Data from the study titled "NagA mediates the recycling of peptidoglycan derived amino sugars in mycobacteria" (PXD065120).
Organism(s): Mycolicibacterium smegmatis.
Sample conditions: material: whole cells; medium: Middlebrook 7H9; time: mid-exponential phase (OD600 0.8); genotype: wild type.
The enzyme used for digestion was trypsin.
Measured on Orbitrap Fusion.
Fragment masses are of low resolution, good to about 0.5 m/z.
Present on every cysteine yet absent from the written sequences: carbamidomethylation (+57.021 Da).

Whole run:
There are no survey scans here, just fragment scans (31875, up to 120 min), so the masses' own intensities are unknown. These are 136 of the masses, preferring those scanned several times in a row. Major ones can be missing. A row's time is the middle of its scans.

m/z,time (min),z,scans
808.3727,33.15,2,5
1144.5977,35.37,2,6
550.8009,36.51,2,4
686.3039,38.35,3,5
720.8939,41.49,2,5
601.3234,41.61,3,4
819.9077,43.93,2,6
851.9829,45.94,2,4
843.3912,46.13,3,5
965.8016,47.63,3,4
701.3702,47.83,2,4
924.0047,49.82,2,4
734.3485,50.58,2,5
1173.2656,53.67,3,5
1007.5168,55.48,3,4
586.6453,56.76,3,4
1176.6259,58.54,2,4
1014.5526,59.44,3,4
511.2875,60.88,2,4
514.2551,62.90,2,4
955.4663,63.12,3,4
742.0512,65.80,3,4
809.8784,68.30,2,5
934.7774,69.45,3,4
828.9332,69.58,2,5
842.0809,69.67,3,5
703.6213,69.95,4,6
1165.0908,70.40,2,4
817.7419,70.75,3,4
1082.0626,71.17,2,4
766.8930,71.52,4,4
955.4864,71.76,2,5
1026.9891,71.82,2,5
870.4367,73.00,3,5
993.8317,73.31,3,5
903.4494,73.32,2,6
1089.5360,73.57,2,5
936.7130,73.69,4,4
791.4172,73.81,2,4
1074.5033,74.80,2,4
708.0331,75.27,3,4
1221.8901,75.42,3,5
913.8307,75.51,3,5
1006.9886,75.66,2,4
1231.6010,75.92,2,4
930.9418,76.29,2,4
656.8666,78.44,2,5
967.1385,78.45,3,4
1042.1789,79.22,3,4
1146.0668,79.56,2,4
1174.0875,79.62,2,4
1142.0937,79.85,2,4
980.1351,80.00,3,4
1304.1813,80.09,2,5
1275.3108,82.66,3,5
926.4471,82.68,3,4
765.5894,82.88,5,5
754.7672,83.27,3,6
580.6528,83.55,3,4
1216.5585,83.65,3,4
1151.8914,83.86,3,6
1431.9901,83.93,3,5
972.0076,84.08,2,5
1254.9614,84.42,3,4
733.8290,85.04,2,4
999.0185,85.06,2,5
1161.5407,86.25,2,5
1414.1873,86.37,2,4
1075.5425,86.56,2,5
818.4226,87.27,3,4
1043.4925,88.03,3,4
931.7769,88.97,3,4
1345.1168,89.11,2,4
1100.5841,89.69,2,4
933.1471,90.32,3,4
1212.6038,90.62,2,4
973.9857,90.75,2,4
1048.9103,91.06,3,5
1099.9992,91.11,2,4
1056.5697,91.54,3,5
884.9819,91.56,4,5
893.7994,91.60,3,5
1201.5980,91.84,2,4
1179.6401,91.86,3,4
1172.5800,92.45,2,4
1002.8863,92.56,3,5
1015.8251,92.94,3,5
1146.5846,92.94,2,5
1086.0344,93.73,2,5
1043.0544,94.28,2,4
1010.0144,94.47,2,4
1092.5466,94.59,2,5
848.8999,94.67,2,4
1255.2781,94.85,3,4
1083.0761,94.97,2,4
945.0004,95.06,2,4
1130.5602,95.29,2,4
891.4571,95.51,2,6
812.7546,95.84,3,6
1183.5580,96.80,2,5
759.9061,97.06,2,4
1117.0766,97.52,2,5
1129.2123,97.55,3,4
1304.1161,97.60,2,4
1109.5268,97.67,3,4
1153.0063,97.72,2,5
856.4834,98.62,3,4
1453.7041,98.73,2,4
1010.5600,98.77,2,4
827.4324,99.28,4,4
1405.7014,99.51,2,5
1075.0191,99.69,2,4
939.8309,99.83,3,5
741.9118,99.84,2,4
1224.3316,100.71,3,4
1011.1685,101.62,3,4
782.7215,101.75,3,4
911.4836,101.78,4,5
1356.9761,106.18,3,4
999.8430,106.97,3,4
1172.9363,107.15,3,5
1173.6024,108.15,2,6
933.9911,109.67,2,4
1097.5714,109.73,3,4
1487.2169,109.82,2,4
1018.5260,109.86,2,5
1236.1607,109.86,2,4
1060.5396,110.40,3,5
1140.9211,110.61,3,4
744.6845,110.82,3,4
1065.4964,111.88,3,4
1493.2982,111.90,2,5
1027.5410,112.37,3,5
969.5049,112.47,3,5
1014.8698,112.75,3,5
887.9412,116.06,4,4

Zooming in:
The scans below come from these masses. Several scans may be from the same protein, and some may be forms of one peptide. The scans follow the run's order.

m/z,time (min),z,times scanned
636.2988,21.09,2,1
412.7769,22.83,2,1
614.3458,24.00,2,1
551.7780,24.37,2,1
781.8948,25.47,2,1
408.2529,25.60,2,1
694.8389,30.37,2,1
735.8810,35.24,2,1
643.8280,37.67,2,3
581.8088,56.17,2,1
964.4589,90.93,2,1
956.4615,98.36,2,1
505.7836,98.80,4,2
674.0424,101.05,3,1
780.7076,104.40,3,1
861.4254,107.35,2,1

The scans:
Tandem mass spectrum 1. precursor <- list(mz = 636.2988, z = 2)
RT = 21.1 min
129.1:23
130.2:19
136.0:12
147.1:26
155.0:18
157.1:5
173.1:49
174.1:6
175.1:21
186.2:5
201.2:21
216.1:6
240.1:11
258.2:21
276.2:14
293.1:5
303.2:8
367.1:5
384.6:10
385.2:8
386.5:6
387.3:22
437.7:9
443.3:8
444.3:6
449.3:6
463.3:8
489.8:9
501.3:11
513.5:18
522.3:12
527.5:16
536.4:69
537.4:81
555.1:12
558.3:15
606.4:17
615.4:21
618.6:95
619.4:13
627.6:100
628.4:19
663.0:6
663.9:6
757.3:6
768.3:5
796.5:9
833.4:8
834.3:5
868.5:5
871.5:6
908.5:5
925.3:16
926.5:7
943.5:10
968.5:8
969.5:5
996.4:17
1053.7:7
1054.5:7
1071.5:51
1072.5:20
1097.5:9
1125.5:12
Candidates:
#1 AEPSREYYEK [near certain, 99%]
Source protein: Enoyl-CoA hydratase domain-containing protein 3, mitochondrial (MSMEI_1554, I7FYG3)
Peak labels: 129.1 [y1-H2O] | 136.0 [immonium Y] | 147.1 [y1] | 173.1 [a2] | 201.2 [b2] | 258.2 [y2-H2O] | 276.2 [y2] | 367.1 [b4-H2O] | 385.2 [b4] | 536.4 [y8^2] | 627.6 [prec-H2O^2] | 833.4 [b7] | 834.3 [b7+i] | 968.5 [a8] | 996.4 [b8] | 1071.5 [y8] | 1072.5 [y8+i] | 1097.5 [a9] | 1125.5 [b9]

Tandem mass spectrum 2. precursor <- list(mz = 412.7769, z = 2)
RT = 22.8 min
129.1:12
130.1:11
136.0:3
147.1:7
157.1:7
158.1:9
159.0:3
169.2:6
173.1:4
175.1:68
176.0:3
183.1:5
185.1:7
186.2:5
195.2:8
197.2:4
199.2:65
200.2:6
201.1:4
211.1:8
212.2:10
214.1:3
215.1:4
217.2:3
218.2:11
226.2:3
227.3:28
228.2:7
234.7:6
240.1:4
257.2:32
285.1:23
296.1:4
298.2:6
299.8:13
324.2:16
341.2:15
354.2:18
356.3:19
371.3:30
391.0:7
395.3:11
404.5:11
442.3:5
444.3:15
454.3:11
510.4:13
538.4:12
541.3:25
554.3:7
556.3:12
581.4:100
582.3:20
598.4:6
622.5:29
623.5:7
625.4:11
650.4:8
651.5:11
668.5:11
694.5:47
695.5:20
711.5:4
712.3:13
Candidates:
#1 LLARPVR [very likely, 95%]
Source protein: Mosc domain protein (MSMEG_0146, A0QNS4)
Peak labels: 157.1 [y1-H2O] | 158.1 [y1-NH3] | 175.1 [y1] | 199.2 [a2] | 227.3 [b2] | 257.2 [y2-NH3] | 298.2 [b3] | 299.8 [y5^2] | 354.2 [y3-NH3] | 356.3 [y6^2] | 371.3 [y3] | 454.3 [b4] | 510.4 [y4-NH3] | 598.4 [y5] | 650.4 [b6] | 694.5 [y6-NH3] | 695.5 [y6-NH3+i] | 711.5 [y6]

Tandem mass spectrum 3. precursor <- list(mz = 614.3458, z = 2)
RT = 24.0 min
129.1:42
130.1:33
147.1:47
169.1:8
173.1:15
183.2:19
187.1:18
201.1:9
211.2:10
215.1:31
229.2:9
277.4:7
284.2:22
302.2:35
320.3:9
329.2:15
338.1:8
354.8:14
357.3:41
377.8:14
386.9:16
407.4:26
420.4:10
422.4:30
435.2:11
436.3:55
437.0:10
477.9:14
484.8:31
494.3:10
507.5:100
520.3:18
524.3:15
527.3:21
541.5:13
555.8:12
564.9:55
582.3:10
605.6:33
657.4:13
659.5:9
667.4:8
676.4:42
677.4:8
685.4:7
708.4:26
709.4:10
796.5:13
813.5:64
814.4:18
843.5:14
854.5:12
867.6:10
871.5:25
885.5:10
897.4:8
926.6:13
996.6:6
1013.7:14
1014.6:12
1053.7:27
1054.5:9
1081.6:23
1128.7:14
Candidates:
#1 VDSLHRYPIK [near certain, 99%]
Source protein: Mosc domain protein (MSMEG_0146, A0QNS4)
Peak labels: 129.1 [y1-H2O] | 147.1 [y1] | 187.1 [a2] | 215.1 [b2] | 284.2 [b3-H2O] | 302.2 [b3] | 354.8 [b6^2] | 357.3 [y3] | 407.4 [y6^2] | 436.3 [b7^2] | 484.8 [b8^2] | 507.5 [y8^2] | 520.3 [y4] | 524.3 [a5] | 541.5 [b9^2] | 564.9 [y9^2] | 605.6 [prec-H2O^2] | 659.5 [y5-NH3] | 676.4 [y5] | 677.4 [y5+i] | 708.4 [b6] | 709.4 [b6+i] | 796.5 [y6-NH3] | 813.5 [y6] | 814.4 [y6+i] | 854.5 [b7-NH3] | 871.5 [b7] | 926.6 [y7] | 996.6 [y8-NH3] | 1013.7 [y8] | 1053.7 [a9] | 1081.6 [b9] | 1128.7 [y9]

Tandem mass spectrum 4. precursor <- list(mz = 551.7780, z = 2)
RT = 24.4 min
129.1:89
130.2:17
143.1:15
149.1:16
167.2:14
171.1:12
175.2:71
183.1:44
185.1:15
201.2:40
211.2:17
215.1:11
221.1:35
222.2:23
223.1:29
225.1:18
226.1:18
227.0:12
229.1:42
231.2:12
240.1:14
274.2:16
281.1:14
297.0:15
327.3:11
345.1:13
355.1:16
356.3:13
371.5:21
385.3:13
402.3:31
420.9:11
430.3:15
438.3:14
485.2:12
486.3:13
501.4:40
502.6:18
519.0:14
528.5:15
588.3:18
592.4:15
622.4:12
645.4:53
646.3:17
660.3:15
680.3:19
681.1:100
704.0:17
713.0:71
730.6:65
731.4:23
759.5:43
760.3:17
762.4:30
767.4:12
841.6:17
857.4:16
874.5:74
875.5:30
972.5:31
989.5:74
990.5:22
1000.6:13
Candidates:
#1 IDDNGSVQVR [near certain, 99%]
Source protein: Mosc domain protein (MSMEG_0146, A0QNS4)
Peak labels: 175.2 [y1] | 201.2 [a2] | 211.2 [b2-H2O] | 229.1 [b2] | 274.2 [y2] | 385.3 [y3-NH3] | 402.3 [y3] | 430.3 [a4] | 501.4 [y4] | 588.3 [y5] | 645.4 [y6] | 646.3 [y6+i] | 759.5 [y7] | 857.4 [y8-NH3] | 874.5 [y8] | 875.5 [y8+i] | 989.5 [y9] | 990.5 [y9+i]

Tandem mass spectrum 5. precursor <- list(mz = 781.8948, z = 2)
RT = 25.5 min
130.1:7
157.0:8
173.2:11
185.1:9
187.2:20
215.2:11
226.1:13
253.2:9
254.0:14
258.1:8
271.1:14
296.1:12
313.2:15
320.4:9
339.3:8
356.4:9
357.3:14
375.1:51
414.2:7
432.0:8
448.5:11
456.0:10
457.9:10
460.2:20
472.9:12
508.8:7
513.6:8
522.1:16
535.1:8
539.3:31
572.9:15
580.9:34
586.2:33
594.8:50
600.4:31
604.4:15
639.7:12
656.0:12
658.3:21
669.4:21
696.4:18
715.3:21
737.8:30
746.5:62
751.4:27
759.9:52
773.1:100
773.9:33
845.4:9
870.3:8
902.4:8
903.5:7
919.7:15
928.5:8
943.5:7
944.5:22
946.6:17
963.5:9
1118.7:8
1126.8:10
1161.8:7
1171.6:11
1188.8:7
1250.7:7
Candidates:
#1 RRPEWHTPQPSTA [near certain, 99%]
Source protein: Enoyl-CoA hydratase domain-containing protein 3, mitochondrial (MSMEI_1554, I7FYG3)
Peak labels: 173.2 [y2-H2O] | 296.1 [b2-NH3] | 313.2 [b2] | 375.1 [y4] | 522.1 [b4-NH3] | 539.3 [b4] | 594.8 [b9^2] | 600.4 [y6] | 737.8 [b12^2] | 773.1 [prec-H2O^2] | 845.4 [b6-NH3] | 946.6 [b7-NH3] | 963.5 [b7] | 1171.6 [b9-NH3] | 1188.8 [b9] | 1250.7 [y11]

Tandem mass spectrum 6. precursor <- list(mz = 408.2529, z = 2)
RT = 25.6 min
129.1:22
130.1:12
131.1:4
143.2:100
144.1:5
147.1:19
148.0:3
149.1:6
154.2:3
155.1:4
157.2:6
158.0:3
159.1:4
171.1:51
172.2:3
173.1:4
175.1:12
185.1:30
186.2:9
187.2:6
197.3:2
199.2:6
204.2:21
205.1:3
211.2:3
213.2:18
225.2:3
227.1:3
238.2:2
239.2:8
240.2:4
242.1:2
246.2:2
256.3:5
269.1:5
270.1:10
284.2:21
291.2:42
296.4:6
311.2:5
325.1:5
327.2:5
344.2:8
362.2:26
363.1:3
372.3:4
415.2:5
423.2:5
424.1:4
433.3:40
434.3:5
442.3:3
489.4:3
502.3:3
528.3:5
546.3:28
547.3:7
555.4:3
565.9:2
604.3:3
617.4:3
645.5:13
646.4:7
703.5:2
Candidates:
#1 AVVLAASGK [near certain, 99%]
Source protein: Enoyl-CoA hydratase domain-containing protein 3, mitochondrial (MSMEI_1554, I7FYG3)
Peak labels: 129.1 [y1-H2O] | 143.2 [a2] | 147.1 [y1] | 171.1 [b2] | 204.2 [y2] | 242.1 [a3] | 270.1 [b3] | 291.2 [y3] | 344.2 [y4-H2O] | 362.2 [y4] | 363.1 [y4+i] | 433.3 [y5] | 434.3 [y5+i] | 528.3 [y6-H2O] | 546.3 [y6] | 547.3 [y6+i] | 645.5 [y7] | 646.4 [y7+i]

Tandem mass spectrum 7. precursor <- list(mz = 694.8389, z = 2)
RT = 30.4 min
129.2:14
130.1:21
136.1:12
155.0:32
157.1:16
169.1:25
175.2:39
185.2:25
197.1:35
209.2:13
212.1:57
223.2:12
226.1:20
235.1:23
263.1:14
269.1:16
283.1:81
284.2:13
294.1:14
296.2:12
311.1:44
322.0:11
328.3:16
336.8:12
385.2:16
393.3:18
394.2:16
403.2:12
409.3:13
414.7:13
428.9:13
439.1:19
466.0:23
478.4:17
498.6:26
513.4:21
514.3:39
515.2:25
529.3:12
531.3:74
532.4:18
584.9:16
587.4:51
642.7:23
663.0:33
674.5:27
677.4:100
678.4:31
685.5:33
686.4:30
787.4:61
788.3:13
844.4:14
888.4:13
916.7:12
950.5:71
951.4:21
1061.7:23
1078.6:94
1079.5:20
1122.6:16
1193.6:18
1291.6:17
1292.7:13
Candidates:
#1 PGGVQYAEGHAFR [near certain, 99%]
Source protein: Isochorismatase hydrolase (MSMEI_4292, I7FPW5)
Peak labels: 136.1 [immonium Y] | 155.0 [b2] | 157.1 [y1-H2O] | 175.2 [y1] | 212.1 [b3] | 283.1 [a4] | 311.1 [b4] | 322.0 [y2] | 393.3 [y3] | 439.1 [b5] | 513.4 [y4-NH3] | 587.4 [y5] | 685.5 [prec-H2O^2] | 787.4 [y7] | 788.3 [y7+i] | 950.5 [y8] | 951.4 [y8+i] | 1078.6 [y9] | 1079.5 [y9+i] | 1291.6 [y12] | 1292.7 [y12+i]

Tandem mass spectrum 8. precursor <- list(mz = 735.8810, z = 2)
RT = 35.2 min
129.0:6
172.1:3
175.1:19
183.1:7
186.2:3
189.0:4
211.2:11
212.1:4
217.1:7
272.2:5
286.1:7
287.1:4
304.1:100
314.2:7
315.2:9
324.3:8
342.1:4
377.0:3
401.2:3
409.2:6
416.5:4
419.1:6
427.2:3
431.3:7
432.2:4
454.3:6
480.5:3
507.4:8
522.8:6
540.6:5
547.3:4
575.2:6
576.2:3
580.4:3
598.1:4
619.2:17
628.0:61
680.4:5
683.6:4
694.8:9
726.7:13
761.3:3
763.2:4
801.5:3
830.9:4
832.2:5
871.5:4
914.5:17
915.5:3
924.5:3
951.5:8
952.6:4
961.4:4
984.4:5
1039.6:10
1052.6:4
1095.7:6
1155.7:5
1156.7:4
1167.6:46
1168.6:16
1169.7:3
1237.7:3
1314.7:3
Candidates:
#1 SEPLLLQDRDER [near certain, 98%]
Source protein: Enoyl-CoA hydratase domain-containing protein 3, mitochondrial (MSMEI_1554, I7FYG3)
Peak labels: 175.1 [y1] | 189.0 [a2] | 217.1 [b2] | 304.1 [y2] | 314.2 [b3] | 401.2 [y3-H2O] | 409.2 [b4-H2O] | 419.1 [y3] | 427.2 [b4] | 522.8 [y8^2] | 575.2 [y4] | 628.0 [y10^2] | 726.7 [prec-H2O^2] | 914.5 [y7-NH3] | 915.5 [y7-NH3+i] | 1052.6 [b9] | 1167.6 [b10] | 1168.6 [b10+i] | 1237.7 [y10-NH3]

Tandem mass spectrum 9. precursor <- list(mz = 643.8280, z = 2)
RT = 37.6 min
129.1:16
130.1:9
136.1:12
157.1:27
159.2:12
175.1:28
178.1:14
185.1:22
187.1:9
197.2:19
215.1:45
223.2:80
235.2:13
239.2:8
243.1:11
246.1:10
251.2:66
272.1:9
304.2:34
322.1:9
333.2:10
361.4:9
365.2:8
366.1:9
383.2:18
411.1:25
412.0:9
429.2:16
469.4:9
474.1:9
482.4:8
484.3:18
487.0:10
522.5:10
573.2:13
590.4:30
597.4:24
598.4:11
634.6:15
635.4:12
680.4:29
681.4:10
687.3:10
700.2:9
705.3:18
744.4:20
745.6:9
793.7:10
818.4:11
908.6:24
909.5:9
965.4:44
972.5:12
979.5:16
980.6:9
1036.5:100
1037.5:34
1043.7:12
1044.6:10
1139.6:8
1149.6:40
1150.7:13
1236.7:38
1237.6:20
Candidates:
#1 HLAFIDQETGR [near certain, 99%]
Source protein: Mosc domain protein (MSMEG_0146, A0QNS4)
Peak labels: 157.1 [y1-H2O] | 175.1 [y1] | 215.1 [y2-NH3] | 223.2 [a2] | 251.2 [b2] | 304.2 [b3-H2O] | 322.1 [b3] | 333.2 [y3] | 469.4 [b4] | 590.4 [y5] | 687.3 [y6-H2O] | 705.3 [y6] | 818.4 [y7] | 965.4 [y8] | 1036.5 [y9] | 1037.5 [y9+i] | 1149.6 [y10] | 1150.7 [y10+i]

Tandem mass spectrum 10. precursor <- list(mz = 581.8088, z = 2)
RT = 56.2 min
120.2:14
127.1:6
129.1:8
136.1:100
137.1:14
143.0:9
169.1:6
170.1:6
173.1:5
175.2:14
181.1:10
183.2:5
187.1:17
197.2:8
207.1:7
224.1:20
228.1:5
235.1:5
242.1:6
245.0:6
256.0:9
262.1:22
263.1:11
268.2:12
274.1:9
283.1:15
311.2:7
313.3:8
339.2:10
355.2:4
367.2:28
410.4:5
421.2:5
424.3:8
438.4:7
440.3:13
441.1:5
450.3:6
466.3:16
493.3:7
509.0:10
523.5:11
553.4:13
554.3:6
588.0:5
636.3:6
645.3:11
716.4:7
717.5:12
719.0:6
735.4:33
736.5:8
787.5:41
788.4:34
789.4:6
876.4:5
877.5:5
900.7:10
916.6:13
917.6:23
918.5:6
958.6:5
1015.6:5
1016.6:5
Candidates:
#1 VPVAVGPDPGSAP [near certain, 99%]
Source protein: Sulfurtransferase (MSMEG_1809, A0QTE3)
Peak labels: 187.1 [y2] | 197.2 [b2] | 268.2 [a3] | 274.1 [y3] | 339.2 [a4] | 367.2 [b4] | 438.4 [a5] | 466.3 [b5] | 523.5 [b6] | 717.5 [b8-H2O] | 735.4 [b8] | 736.5 [b8+i] | 958.6 [b11-H2O]

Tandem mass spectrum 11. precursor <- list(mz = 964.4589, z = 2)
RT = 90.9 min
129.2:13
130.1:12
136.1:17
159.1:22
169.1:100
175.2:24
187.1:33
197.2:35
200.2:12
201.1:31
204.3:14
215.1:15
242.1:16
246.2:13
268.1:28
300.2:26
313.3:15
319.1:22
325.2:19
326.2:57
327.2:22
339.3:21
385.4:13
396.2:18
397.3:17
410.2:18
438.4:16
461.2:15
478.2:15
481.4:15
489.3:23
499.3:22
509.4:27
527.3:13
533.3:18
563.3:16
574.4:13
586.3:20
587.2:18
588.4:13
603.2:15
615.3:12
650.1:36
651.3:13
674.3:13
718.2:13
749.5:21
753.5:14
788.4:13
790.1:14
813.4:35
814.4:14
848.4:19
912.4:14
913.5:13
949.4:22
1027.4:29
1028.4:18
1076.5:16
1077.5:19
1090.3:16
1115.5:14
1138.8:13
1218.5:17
Candidates:
#1 EGLPVEYLDVYSPSM[Oxidation]GR [near certain, 99%]
Source protein: Secreted antigen 85-A FbpA (fbpA, I7GAR2)
Peak labels: 136.1 [immonium Y] | 159.1 [a2] | 169.1 [b2-H2O] | 175.2 [y1] | 187.1 [b2] | 215.1 [y2-NH3] | 300.2 [b3] | 478.2 [b5-H2O] | 563.3 [y5] | 650.1 [y6] | 651.3 [y6+i] | 788.4 [b7] | 813.4 [y7] | 814.4 [y7+i] | 912.4 [y8] | 1027.4 [y9] | 1028.4 [y9+i] | 1115.5 [b10]

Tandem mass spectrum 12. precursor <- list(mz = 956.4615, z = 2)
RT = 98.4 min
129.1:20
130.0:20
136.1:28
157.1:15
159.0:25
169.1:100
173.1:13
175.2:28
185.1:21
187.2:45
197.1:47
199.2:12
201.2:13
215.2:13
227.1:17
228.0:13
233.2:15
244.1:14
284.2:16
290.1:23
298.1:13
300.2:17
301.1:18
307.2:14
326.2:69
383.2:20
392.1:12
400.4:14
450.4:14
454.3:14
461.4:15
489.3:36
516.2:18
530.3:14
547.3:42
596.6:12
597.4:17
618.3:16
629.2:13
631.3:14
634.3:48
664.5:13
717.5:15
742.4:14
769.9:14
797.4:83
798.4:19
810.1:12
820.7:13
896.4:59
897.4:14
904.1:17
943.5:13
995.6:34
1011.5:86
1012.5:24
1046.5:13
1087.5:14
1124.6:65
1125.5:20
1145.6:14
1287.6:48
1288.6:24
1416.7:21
Against scan 11, the neutral mass is about 15.99 Da lighter. Shared peaks include scan 11's b2, b3 and y1. Moved by the same mass: scan 11's y5 to 547.3, y6 to 634.3, y7 to 797.4, y8 to 896.4, y9 to 1011.5.
Candidates:
#1 EGLPVEYLDVYSPSMGR [near certain, 99%]
Source protein: Secreted antigen 85-A FbpA (fbpA, I7GAR2)
Peak labels: 136.1 [immonium Y] | 157.1 [y1-H2O] | 159.0 [a2] | 169.1 [b2-H2O] | 175.2 [y1] | 187.2 [b2] | 215.2 [y2-NH3] | 300.2 [b3] | 530.3 [y5-NH3] | 547.3 [y5] | 597.4 [a6] | 634.3 [y6] | 797.4 [y7] | 798.4 [y7+i] | 896.4 [y8] | 897.4 [y8+i] | 1011.5 [y9] | 1012.5 [y9+i] | 1124.6 [y10] | 1125.5 [y10+i] | 1287.6 [y11] | 1288.6 [y11+i] | 1416.7 [y12]

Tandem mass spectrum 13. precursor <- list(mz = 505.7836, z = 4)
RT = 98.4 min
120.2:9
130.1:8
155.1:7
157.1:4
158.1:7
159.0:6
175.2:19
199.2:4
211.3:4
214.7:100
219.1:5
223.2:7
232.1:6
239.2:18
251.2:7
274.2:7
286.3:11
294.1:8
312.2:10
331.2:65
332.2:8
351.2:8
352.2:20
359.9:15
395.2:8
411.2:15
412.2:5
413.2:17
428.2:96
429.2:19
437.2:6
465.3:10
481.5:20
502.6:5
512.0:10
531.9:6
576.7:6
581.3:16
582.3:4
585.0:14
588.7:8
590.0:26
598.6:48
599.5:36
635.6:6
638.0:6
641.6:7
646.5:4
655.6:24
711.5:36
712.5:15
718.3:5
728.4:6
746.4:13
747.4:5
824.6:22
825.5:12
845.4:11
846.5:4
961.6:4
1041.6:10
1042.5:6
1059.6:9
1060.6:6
Candidates:
#1 SSHTWFVLTHLLGLPGVR [near certain, 99%]
Source protein: Sulfurtransferase (MSMEG_1809, A0QTE3)
Peak labels: 120.2 [immonium F] | 175.2 [y1] | 214.7 [y4^2] | 274.2 [y2] | 294.1 [b3-H2O] | 312.2 [b3] | 331.2 [y3] | 395.2 [b4-H2O] | 411.2 [y4-NH3] | 412.2 [y4-NH3+i] | 413.2 [b4] | 428.2 [y4] | 429.2 [y4+i] | 481.5 [y9^2] | 581.3 [b5-H2O] | 582.3 [b5-H2O+i] | 588.7 [y11^2] | 590.0 [b10-H2O^2] | 598.6 [y6 or b10^2] | 638.0 [y12^2] | 646.5 [b11-H2O^2] | 655.6 [b11^2] | 711.5 [y7] | 712.5 [y7+i] | 718.3 [a6] | 728.4 [b6-H2O] | 746.4 [b6] | 747.4 [b6+i] | 824.6 [y8] | 825.5 [y8+i] | 845.4 [b7] | 846.5 [b7+i] | 961.6 [y9] | 1059.6 [b9] | 1060.6 [b9+i]

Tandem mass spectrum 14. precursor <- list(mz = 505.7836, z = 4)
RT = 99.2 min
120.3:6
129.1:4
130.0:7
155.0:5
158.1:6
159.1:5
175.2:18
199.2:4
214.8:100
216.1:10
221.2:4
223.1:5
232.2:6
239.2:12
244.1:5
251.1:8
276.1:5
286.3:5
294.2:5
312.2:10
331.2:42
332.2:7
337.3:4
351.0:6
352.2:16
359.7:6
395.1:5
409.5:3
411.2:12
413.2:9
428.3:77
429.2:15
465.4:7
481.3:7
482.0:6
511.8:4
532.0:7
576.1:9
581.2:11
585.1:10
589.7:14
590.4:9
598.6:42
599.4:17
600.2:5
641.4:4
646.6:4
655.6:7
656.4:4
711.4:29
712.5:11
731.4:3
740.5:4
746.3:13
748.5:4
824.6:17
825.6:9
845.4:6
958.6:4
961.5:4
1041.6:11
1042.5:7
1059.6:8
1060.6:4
The same precursor as scan 13. The peaks in common include that scan's b11^2, y3, y4, y4^2, y7, y8, y9 and y9^2.
Candidates:
#1 SSHTWFVLTHLLGLPGVR [near certain, 99%]
Source protein: Sulfurtransferase (MSMEG_1809, A0QTE3)
Peak labels: 120.3 [immonium F] | 175.2 [y1 or b2] | 214.8 [y4^2] | 294.2 [b3-H2O] | 312.2 [b3] | 331.2 [y3] | 411.2 [y4-NH3] | 413.2 [b4] | 428.3 [y4] | 429.2 [y4+i] | 481.3 [y9^2] | 581.2 [b5-H2O] | 598.6 [y6 or b10^2] | 655.6 [b11^2] | 711.4 [y7] | 712.5 [y7+i] | 731.4 [b13-H2O^2] | 740.5 [b13^2] | 746.3 [b6] | 824.6 [y8] | 825.6 [y8+i] | 961.5 [y9] | 1041.6 [b9-H2O] | 1042.5 [b9-H2O+i] | 1059.6 [b9] | 1060.6 [b9+i]

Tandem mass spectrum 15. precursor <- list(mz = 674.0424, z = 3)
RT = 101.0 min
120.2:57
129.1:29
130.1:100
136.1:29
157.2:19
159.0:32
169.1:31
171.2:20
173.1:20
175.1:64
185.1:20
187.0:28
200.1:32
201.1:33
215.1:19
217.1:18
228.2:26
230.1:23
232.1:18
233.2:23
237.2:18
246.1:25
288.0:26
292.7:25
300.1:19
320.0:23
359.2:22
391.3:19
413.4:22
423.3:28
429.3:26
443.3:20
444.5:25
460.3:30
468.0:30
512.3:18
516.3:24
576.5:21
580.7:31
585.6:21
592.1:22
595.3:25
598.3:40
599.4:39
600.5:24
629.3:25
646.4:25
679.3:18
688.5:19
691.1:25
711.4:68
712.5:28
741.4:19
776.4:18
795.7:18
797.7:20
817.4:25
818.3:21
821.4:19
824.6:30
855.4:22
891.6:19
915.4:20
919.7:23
Candidates:
#1 SSHTWFVLTHLLGLPGVR [near certain, 99%]
Source protein: Sulfurtransferase (MSMEG_1809, A0QTE3)
Peak labels: 120.2 [immonium F] | 159.0 [immonium W] | 175.1 [y1 or b2] | 423.3 [b7^2] | 598.3 [y6] | 646.4 [b11-H2O^2] | 711.4 [y7] | 712.5 [y7+i] | 817.4 [a7] | 824.6 [y8] | 855.4 [y15^2]

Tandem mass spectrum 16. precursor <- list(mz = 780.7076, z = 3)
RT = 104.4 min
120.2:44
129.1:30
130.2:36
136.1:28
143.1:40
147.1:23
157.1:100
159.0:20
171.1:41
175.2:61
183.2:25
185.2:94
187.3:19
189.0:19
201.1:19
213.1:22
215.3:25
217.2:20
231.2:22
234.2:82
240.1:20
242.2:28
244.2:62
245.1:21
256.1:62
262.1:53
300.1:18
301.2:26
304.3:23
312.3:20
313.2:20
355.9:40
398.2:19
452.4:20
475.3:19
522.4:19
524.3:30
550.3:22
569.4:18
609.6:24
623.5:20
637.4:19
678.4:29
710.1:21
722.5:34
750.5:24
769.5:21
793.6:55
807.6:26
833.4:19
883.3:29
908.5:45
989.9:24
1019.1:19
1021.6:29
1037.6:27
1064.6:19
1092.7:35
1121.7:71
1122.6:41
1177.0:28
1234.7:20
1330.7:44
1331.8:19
Candidates:
#1 NFTSFNWIGFSVFRDDYPK [near certain, 99%]
Source protein: Isochorismatase hydrolase (MSMEI_4292, I7FPW5)
Peak labels: 120.2 [immonium F] | 129.1 [y1-H2O] | 136.1 [immonium Y] | 147.1 [y1] | 159.0 [immonium W] | 234.2 [a2] | 244.2 [y2] | 262.1 [b2] | 522.4 [y4] | 569.4 [a5] | 637.4 [y5 or y10^2] | 722.5 [y12^2] | 793.6 [y6] | 989.9 [y16^2] | 1021.6 [y8-H2O] | 1330.7 [y11] | 1331.8 [y11+i]

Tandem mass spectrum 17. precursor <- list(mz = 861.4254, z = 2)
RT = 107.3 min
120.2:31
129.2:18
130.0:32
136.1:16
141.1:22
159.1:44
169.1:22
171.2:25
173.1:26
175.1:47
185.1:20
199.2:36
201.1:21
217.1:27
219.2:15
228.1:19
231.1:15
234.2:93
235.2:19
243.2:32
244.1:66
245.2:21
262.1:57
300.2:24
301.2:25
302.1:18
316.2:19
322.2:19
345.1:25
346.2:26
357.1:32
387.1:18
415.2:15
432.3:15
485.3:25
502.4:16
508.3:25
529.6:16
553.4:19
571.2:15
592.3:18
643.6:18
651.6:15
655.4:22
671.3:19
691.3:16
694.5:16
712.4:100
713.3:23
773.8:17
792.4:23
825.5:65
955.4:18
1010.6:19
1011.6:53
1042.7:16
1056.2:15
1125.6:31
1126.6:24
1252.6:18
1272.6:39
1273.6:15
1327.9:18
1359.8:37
Compared with scan 16, the neutral mass is about 618.26 Da lighter. Recurring here: scan 16's b2. Shifted by that mass: scan 16's y6 to 175.1 (y1 here), y11 to 712.4 (y6 here).
Candidates:
#1 NFTSFNWIGFSVFR [near certain, 99%]
Source protein: Isochorismatase hydrolase (MSMEI_4292, I7FPW5)
Peak labels: 120.2 [immonium F] | 159.1 [immonium W] | 175.1 [y1] | 234.2 [a2] | 244.1 [b2-H2O] | 262.1 [b2] | 322.2 [y2] | 345.1 [b3-H2O] | 346.2 [b3-NH3] | 432.3 [b4-H2O] | 508.3 [y4] | 655.4 [y5] | 712.4 [y6] | 713.3 [y6+i] | 825.5 [y7] | 1010.6 [b8] | 1011.6 [y8] | 1125.6 [y9] | 1126.6 [y9+i] | 1272.6 [y10] | 1273.6 [y10+i] | 1359.8 [y11]

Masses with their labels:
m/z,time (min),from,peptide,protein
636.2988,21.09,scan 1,AEPSREYYEK,"Enoyl-CoA hydratase domain-containing protein 3, mitochondrial (I7FYG3)"
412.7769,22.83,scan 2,LLARPVR,Mosc domain protein (A0QNS4)
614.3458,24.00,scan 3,VDSLHRYPIK,Mosc domain protein (A0QNS4)
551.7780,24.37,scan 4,IDDNGSVQVR,Mosc domain protein (A0QNS4)
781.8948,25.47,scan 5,RRPEWHTPQPSTA,"Enoyl-CoA hydratase domain-containing protein 3, mitochondrial (I7FYG3)"
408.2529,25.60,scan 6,AVVLAASGK,"Enoyl-CoA hydratase domain-containing protein 3, mitochondrial (I7FYG3)"
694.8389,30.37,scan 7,PGGVQYAEGHAFR,Isochorismatase hydrolase (I7FPW5)
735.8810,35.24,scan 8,SEPLLLQDRDER,"Enoyl-CoA hydratase domain-containing protein 3, mitochondrial (I7FYG3)"
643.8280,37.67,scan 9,HLAFIDQETGR,Mosc domain protein (A0QNS4)
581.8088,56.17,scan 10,VPVAVGPDPGSAP,Sulfurtransferase (A0QTE3)
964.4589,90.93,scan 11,EGLPVEYLDVYSPSM[Oxidation]GR,fbpA
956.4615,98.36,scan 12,EGLPVEYLDVYSPSMGR,fbpA
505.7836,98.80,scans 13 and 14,SSHTWFVLTHLLGLPGVR,Sulfurtransferase (A0QTE3)
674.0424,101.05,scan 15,SSHTWFVLTHLLGLPGVR,Sulfurtransferase (A0QTE3)
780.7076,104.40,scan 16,NFTSFNWIGFSVFRDDYPK,Isochorismatase hydrolase (I7FPW5)
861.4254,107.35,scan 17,NFTSFNWIGFSVFR,Isochorismatase hydrolase (I7FPW5)

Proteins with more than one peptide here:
- Scans 1, 5, 6 and 8: 4 peptides of Enoyl-CoA hydratase domain-containing protein 3, mitochondrial (MSMEI_1554, I7FYG3). These scans cover residues 2-13, 52-60, 73-82 and 253-265 of its 265 residues.
- Scans 2, 3, 4 and 9: 4 peptides of Mosc domain protein (MSMEG_0146, A0QNS4). These scans cover residues 8-17, 39-49, 69-78 and 99-105 of its 272 residues.
- Scans 7, 16 and 17: 3 peptides of Isochorismatase hydrolase (MSMEI_4292, I7FPW5). These scans cover residues 68-80 and 98-116 of its 251 residues.
- Scans 10, 13, 14 and 15: 2 peptides of Sulfurtransferase (MSMEG_1809, A0QTE3). These scans cover residues 251-268 and 283-295 of its 295 residues.